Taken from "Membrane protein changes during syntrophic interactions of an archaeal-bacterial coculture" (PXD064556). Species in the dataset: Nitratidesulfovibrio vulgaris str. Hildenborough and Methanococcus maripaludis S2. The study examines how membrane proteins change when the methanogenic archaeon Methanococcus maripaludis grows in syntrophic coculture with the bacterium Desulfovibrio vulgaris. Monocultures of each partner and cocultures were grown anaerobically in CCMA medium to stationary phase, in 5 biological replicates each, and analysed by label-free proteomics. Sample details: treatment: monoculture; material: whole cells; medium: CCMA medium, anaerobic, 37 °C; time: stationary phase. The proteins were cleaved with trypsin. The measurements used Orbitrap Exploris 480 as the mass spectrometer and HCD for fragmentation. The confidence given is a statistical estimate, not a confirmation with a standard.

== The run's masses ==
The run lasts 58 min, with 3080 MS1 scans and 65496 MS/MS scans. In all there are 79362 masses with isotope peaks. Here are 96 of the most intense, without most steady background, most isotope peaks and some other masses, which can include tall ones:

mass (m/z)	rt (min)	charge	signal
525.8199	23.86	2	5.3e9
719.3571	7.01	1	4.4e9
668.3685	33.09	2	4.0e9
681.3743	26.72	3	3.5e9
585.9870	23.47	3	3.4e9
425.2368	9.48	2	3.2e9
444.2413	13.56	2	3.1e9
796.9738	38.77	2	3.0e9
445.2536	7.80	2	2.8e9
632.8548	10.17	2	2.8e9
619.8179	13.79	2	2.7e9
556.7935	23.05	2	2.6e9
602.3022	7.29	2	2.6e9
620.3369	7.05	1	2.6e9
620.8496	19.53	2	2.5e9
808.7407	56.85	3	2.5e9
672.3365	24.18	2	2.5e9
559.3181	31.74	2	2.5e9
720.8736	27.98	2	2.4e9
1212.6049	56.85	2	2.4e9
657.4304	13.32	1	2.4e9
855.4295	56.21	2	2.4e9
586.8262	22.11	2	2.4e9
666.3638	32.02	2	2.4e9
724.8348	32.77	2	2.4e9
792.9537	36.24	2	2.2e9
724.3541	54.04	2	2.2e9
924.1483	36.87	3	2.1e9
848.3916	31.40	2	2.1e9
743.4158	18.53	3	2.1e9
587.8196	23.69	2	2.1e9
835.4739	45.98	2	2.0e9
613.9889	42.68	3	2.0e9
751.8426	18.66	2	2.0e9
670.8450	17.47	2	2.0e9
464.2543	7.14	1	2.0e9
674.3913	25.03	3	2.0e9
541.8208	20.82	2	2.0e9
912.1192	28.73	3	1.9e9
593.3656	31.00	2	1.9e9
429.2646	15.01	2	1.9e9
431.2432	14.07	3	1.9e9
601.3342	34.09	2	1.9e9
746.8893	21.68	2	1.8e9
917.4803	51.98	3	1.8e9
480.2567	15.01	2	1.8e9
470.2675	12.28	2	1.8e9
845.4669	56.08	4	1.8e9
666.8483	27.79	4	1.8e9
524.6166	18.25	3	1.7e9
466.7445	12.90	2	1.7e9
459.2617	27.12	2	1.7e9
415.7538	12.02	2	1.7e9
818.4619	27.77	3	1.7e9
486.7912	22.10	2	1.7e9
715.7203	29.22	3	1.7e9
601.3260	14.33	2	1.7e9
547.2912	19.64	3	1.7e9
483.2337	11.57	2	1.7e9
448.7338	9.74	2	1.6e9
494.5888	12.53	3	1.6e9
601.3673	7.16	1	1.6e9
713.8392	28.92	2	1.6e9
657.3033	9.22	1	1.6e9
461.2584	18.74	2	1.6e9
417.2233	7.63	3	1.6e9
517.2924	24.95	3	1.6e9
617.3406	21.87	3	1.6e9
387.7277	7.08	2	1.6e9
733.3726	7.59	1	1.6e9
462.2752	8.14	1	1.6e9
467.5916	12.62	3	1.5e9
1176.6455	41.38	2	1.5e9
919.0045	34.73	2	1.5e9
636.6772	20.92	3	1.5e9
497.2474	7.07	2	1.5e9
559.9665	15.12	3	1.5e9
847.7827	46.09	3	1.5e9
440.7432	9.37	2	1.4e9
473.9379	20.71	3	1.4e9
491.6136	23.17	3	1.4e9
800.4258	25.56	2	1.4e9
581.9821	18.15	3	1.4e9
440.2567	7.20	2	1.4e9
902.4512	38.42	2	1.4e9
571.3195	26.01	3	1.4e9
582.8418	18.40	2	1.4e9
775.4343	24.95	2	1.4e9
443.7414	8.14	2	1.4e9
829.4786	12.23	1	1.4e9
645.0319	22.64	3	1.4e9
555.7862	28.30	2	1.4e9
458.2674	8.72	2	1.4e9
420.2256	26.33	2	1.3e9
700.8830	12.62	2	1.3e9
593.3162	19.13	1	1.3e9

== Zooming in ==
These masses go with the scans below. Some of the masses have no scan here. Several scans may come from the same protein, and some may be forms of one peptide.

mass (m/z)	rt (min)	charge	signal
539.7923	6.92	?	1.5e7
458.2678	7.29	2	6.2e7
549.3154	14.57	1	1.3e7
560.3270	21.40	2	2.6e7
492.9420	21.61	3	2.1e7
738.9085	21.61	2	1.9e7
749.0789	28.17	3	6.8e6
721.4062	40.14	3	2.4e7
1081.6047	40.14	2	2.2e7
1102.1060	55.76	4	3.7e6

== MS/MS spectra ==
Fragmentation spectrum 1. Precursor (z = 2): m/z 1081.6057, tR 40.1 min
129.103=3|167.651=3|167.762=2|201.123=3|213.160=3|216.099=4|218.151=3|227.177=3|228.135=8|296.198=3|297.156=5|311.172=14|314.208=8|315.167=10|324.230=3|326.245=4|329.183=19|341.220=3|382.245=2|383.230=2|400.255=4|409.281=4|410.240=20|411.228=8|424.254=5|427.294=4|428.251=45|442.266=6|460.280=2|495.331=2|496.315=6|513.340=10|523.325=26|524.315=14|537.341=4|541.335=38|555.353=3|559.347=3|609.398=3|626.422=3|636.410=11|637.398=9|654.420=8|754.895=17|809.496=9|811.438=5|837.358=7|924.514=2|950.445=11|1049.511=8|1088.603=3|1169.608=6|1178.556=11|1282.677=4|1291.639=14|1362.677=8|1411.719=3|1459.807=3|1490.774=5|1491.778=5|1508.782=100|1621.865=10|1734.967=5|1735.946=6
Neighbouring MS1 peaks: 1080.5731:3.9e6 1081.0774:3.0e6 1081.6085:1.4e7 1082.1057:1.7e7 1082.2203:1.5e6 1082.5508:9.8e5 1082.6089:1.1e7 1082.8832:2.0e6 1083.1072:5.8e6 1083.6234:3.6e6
Assigned peaks: y1-H2O at 129.103, y2-NH3 at 201.123, int(VL) at 213.160, int(NT) at 216.099, y2 at 218.151, int(LI) at 227.177, b2 at 228.135, int(NTV-H2O) at 297.156, b3-H2O at 311.172, y3-NH3 at 314.208, int(NTV) at 315.167, int(LIP) at 324.230, int(VLI) at 326.245, b3 at 329.183, a4 at 400.255, b4-H2O at 410.240, b4-NH3 at 411.228, int(TVLI) at 427.294, b4 at 428.251, y4-H2O at 442.266, y4 at 460.280, a5 at 513.340, b5-H2O at 523.325, b5-NH3 at 524.315, b5 at 541.335, y5 at 559.347, a6 at 626.422, b6-H2O at 636.410, b6-NH3 at 637.398, b6 at 654.420, y13++ at 754.895, y7 at 809.496, y14++ at 811.438, y8 at 924.514, y10 at 1169.608, y11 at 1282.677, y12 at 1411.719, b13 at 1490.774, b13 isotope at 1491.778, y13 at 1508.782, y14 at 1621.865
Possible identities:
1. INTVLIPEINMDHIVEIAK [firm]
From: FeMo cofactor biosynthesis protein NifB (MMP0658, Q6LZH0)

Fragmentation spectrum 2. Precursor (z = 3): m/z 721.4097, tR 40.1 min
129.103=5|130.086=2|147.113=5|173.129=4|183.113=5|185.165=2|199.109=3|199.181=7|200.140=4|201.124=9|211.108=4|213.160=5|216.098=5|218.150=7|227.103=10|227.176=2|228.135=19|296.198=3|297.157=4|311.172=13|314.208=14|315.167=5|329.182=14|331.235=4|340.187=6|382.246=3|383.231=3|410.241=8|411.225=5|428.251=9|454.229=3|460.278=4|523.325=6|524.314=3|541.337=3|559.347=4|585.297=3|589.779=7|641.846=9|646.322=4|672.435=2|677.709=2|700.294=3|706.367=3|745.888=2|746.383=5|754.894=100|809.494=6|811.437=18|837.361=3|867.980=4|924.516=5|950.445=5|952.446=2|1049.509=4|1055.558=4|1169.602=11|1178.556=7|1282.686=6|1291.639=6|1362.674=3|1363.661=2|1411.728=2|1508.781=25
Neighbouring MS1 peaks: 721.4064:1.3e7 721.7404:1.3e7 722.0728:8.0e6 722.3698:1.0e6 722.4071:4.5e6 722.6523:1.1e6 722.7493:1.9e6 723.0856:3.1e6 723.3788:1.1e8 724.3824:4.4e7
The same neutral mass as scan 1, at another charge and at about the same time. Shared peaks include that scan's y7, y8, y10, y11, y12, y13, y13++ and y14++.
Assigned peaks: y1-H2O at 129.103, y1-NH3 at 130.086, y1 at 147.113, int(VL-CO) at 185.165, int(PE-CO) at 199.109, int(LI-CO) at 199.181, a2 at 200.140, y2-NH3 at 201.124, b2-NH3 at 211.108, int(VL) at 213.160, int(NT) at 216.098, y2 at 218.150, int(PE) at 227.103, int(LI) at 227.176, b2 at 228.135, int(NTV-H2O) at 297.157, b3-H2O at 311.172, y3-NH3 at 314.208, int(NTV) at 315.167, b3 at 329.182, y3 at 331.235, int(IPE) at 340.187, b4-H2O at 410.241, b4-NH3 at 411.225, b4 at 428.251, int(PEIN) at 454.229, y4 at 460.278, b5-H2O at 523.325, b5-NH3 at 524.314, b5 at 541.337, y5 at 559.347, y11++ at 641.846, y6 at 672.435, int(PEINMD) at 700.294, y12++ at 706.367, b13++ at 745.888, y13-NH3++ at 746.383, y13++ at 754.894, y7 at 809.494, y14++ at 811.437, y15++ at 867.980, y8 at 924.516, y9 at 1055.558, y10 at 1169.602, y11 at 1282.686, y12 at 1411.728, y13 at 1508.781
Possible identities:
1. INTVLIPEINMDHIVEIAK [good]
From: FeMo cofactor biosynthesis protein NifB (MMP0658, Q6LZH0)

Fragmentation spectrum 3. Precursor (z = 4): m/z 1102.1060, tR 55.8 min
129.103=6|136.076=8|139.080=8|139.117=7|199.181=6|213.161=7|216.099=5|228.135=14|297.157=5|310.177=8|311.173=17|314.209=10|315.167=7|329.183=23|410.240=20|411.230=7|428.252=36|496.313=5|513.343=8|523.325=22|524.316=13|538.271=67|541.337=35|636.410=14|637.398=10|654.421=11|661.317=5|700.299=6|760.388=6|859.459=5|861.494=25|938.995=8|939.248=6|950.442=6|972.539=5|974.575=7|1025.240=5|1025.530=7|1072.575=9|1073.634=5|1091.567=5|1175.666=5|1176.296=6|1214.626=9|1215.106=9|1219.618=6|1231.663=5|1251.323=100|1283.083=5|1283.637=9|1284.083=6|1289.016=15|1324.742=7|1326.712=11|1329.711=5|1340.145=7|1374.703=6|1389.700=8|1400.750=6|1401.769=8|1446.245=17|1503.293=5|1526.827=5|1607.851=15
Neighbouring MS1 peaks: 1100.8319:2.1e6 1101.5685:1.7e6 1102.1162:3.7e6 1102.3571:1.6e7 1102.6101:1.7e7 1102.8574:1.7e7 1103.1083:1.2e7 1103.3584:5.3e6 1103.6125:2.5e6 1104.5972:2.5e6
Against scan 2, this peptide measures about 2243.19 Da heavier. Shared peaks include scan 2's b2, b3, b4 and b5.
Assigned peaks: y1-H2O at 129.103, immonium Y at 136.076, int(VL) at 213.161, int(NT) at 216.099, b2 at 228.135, int(NTV-H2O) at 297.157, y2 at 310.177, b3-H2O at 311.173, int(TVL) at 314.209, int(NTV) at 315.167, b3 at 329.183, b4-H2O at 410.240, b4-NH3 at 411.230, b4 at 428.252, a5 at 513.343, b5-H2O at 523.325, b5-NH3 at 524.316, y4 at 538.271, b5 at 541.337, b6-H2O at 636.410, b6-NH3 at 637.398, b6 at 654.421, int(PEINMD) at 700.299, y7 at 861.494, y25+++ at 972.539, y8 at 974.575, y9 at 1073.634, y32+++ at 1251.323, y33+++ at 1289.016, y11 at 1324.742, y34+++ at 1326.712, y24++ at 1401.769, y26++ at 1526.827
Possible identities:
1. INTVLIPEINMDHIVEIAKTFEKDAFVHNVIPLIPMYK [good]
From: FeMo cofactor biosynthesis protein NifB (MMP0658, Q6LZH0)

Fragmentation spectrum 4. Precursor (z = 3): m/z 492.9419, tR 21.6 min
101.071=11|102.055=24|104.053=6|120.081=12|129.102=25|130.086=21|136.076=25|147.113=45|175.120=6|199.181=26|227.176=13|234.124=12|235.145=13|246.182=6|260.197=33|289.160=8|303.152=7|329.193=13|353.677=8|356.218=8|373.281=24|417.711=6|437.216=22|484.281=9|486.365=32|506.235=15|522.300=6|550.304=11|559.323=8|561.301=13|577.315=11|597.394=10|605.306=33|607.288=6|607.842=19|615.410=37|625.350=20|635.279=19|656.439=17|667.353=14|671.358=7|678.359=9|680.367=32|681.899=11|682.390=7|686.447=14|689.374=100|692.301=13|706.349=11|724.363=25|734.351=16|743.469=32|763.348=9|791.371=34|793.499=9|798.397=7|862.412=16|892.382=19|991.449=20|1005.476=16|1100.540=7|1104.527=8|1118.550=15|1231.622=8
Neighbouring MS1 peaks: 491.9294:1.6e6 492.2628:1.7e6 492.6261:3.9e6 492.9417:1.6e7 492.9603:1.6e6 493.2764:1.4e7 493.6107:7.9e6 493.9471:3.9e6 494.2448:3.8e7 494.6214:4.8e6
Assigned peaks: immonium E at 102.055, y1-H2O at 129.102, y1-NH3 at 130.086, immonium Y at 136.076, y1 at 147.113, int(IL-CO) at 199.181, int(IL) at 227.176, a2 at 235.145, y2 at 260.197, int(EIL) at 356.218, y3 at 373.281, y4 at 486.365, int(YRGE) at 506.235, a5 at 577.315, y5-H2O at 597.394, b5 at 605.306, y11++ at 607.842, y5 at 615.410, y12-H2O++ at 680.367, y6 at 686.447, y12++ at 689.374, a6 at 706.349, b6 at 734.351, y7 at 743.469, b7 at 791.371, b8 at 862.412, b9 at 991.449, b10 at 1104.527
Possible identities:
1. VYRGEEGAEILIK [firm]
From: FeMo cofactor biosynthesis protein NifB (MMP0658, Q6LZH0)

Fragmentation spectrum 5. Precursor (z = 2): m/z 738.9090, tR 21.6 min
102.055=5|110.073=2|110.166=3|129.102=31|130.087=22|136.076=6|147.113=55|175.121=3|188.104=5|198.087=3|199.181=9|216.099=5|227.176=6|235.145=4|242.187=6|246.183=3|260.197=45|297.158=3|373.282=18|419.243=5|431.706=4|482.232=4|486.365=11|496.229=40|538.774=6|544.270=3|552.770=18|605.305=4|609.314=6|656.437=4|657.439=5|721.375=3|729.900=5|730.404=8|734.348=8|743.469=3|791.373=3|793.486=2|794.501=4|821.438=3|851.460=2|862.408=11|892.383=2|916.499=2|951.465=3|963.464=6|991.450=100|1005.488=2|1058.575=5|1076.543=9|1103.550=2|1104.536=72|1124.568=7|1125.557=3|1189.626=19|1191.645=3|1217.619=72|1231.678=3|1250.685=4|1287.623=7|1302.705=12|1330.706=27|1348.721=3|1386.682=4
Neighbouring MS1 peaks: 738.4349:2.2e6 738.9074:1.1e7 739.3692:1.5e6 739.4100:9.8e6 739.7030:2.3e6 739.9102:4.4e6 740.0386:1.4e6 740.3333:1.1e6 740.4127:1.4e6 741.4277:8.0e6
The same neutral mass as scan 4, at another charge and at about the same time. Shared peaks include scan 4's b8, b9, b10, y1, y2, y3, y4 and y7.
Assigned peaks: immonium E at 102.055, y1-H2O at 129.102, y1-NH3 at 130.087, immonium Y at 136.076, y1 at 147.113, int(IL-CO) at 199.181, int(IL) at 227.176, a2 at 235.145, y2-H2O at 242.187, y2 at 260.197, y3 at 373.282, b3 at 419.243, b8++ at 431.706, y4 at 486.365, b9++ at 496.229, b10++ at 552.770, b5 at 605.305, b11++ at 609.314, precursor-H2O++ at 729.900, precursor-H2O++ isotope at 730.404, b6 at 734.348, y7 at 743.469, b7 at 791.373, b8 at 862.408, b9 at 991.450, y10 at 1058.575, a10 at 1076.543, b10 at 1104.536, a11 at 1189.626, b11 at 1217.619, a12 at 1302.705, b12 at 1330.706
Possible identities:
1. VYRGEEGAEILIK [firm]
From: FeMo cofactor biosynthesis protein NifB (MMP0658, Q6LZH0)

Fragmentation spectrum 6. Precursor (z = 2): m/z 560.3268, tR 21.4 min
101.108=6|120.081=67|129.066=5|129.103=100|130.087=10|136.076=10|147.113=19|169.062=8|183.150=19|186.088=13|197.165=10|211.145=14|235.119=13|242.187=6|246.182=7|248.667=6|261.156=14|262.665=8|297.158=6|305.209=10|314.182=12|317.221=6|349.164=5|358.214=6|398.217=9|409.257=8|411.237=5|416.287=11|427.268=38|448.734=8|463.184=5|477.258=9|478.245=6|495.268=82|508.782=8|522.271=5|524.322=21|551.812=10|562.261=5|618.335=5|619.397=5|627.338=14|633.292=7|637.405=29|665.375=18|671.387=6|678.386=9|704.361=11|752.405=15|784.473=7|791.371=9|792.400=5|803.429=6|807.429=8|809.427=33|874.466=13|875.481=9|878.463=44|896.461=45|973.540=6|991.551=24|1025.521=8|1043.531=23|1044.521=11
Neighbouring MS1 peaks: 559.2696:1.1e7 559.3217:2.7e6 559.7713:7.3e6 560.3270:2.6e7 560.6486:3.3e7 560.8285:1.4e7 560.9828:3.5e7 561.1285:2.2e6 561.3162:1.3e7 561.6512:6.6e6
Assigned peaks: a1 at 101.108, immonium F at 120.081, y1-H2O at 129.103, y1-NH3 at 130.087, y1 at 147.113, b2 at 242.187, y2 at 246.182, y3 at 317.221, y4 at 416.287, int(AEFD) at 463.184, precursor-NH3++ at 551.812, y6 at 678.386, b6 at 704.361, b7 at 803.429, y7 at 807.429, b8 at 874.466, y8 at 878.463, b9 at 973.540, y9 at 991.551
Possible identities:
1. KLAEFDVAVK [firm]
From: FeMo cofactor biosynthesis protein NifB (MMP0658, Q6LZH0)
Probably mixed in: GQKIPIFSGSGLPHNK [z=3] - b2 at 186.088, y2 at 261.156, b3 at 314.182, y3 at 398.217, b4 at 427.268, y4 at 495.268, b5 at 524.322, b6 at 637.405, y6 at 665.375, y7 at 752.405, b7 at 784.473, y8 at 809.427, y9 at 896.461, y10 at 1043.531

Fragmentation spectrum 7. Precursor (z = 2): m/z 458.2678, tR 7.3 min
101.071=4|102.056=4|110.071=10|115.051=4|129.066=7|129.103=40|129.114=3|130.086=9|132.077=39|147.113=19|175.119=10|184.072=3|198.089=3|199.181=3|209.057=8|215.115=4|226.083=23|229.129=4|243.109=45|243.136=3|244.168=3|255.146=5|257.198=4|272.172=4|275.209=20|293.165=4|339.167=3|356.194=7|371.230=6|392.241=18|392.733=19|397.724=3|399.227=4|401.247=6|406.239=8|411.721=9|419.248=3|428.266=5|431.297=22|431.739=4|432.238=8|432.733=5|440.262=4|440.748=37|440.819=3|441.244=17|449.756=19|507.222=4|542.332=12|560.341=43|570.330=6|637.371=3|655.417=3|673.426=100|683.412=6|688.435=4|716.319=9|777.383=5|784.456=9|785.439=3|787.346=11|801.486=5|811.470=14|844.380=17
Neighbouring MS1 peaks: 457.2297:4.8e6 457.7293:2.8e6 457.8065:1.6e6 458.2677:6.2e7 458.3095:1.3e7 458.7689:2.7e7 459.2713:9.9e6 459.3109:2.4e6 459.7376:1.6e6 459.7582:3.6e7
Assigned peaks: immonium Q at 101.071, immonium E at 102.056, y1-H2O at 129.103, y1-NH3 at 130.086, y1 at 147.113, a2 at 215.115, b2-NH3 at 226.083, b2 at 243.109, int(IE) at 243.136, y2-H2O at 257.198, y2 at 275.209, b3-NH3 at 339.167, b3 at 356.194, y7-H2O++ at 392.241, y7-NH3++ at 392.733, int(IEGV) at 399.227, y7++ at 401.247, y4 at 431.297, precursor-NH3++ at 449.756, y5-H2O at 542.332, y5 at 560.341, y6-H2O at 655.417, y6 at 673.426, y7-NH3 at 784.456, y7 at 801.486
Possible identities:
1. NQIEGVKK [firm]
From: FeMo cofactor biosynthesis protein NifB (MMP0658, Q6LZH0)

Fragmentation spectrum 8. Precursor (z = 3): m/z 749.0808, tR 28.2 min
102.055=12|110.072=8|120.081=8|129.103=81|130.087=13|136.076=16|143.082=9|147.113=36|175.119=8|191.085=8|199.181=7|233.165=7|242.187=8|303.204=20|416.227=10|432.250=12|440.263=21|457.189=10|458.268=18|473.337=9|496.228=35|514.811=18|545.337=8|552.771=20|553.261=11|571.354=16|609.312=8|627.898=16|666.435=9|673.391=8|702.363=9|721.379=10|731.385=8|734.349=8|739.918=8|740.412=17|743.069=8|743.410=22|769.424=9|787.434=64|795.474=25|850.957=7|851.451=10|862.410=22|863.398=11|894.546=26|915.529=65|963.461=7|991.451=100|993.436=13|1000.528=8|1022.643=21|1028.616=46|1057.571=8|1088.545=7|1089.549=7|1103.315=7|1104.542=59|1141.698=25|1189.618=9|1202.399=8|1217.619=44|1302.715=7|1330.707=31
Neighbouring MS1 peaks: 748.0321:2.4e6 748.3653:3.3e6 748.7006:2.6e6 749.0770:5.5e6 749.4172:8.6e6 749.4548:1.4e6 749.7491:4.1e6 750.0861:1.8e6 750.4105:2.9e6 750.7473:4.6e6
Relative to scan 4, this peptide measures about 768.42 Da heavier. Shared peaks include that scan's b6, b8, b9, b10 and y1. Shifted by that mass: that scan's y2 to 1028.616 (y9 here), y3 to 1141.698 (y10 here).
Assigned peaks: immonium E at 102.055, y1-H2O at 129.103, y1-NH3 at 130.087, immonium Y at 136.076, y1 at 147.113, int(IK) at 242.187, y3 at 303.204, y4 at 432.250, y8++ at 458.268, b9++ at 496.228, y9++ at 514.811, y5 at 545.337, b10++ at 552.771, y10++ at 571.354, b11++ at 609.312, y11++ at 627.898, y6 at 673.391, b6 at 734.349, precursor-H2O+++ at 743.069, precursor-NH3+++ at 743.410, y7-H2O at 769.424, y7 at 787.434, b15++ at 850.957, b15++ isotope at 851.451, b8 at 862.410, y8 at 915.529, a9 at 963.461, b9 at 991.451, b18++ at 1000.528, y9 at 1028.616, b10 at 1104.542, y10 at 1141.698, a11 at 1189.618, b11 at 1217.619, a12 at 1302.715, b12 at 1330.707
Possible identities:
1. VYRGEEGAEILIKNQIEGVK [firm]
From: FeMo cofactor biosynthesis protein NifB (MMP0658, Q6LZH0)

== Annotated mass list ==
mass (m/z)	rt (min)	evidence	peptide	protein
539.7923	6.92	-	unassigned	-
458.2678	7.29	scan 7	NQIEGVKK	FeMo cofactor biosynthesis protein NifB (Q6LZH0)
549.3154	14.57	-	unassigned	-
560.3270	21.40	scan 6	KLAEFDVAVK	FeMo cofactor biosynthesis protein NifB (Q6LZH0)
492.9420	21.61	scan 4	VYRGEEGAEILIK	FeMo cofactor biosynthesis protein NifB (Q6LZH0)
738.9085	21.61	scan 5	VYRGEEGAEILIK	FeMo cofactor biosynthesis protein NifB (Q6LZH0)
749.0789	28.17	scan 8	VYRGEEGAEILIKNQIEGVK	FeMo cofactor biosynthesis protein NifB (Q6LZH0)
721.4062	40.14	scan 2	INTVLIPEINMDHIVEIAK	FeMo cofactor biosynthesis protein NifB (Q6LZH0)
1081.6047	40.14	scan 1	INTVLIPEINMDHIVEIAK	FeMo cofactor biosynthesis protein NifB (Q6LZH0)
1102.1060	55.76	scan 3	INTVLIPEINMDHIVEIAKTFEKDAFVHNVIPLIPMYK	FeMo cofactor biosynthesis protein NifB (Q6LZH0)

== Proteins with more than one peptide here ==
- Scans 1, 2, 3, 4, 5, 6, 7 and 8: 6 peptides of FeMo cofactor biosynthesis protein NifB (MMP0658, Q6LZH0). These scans cover residues 167-234 of its 297 residues.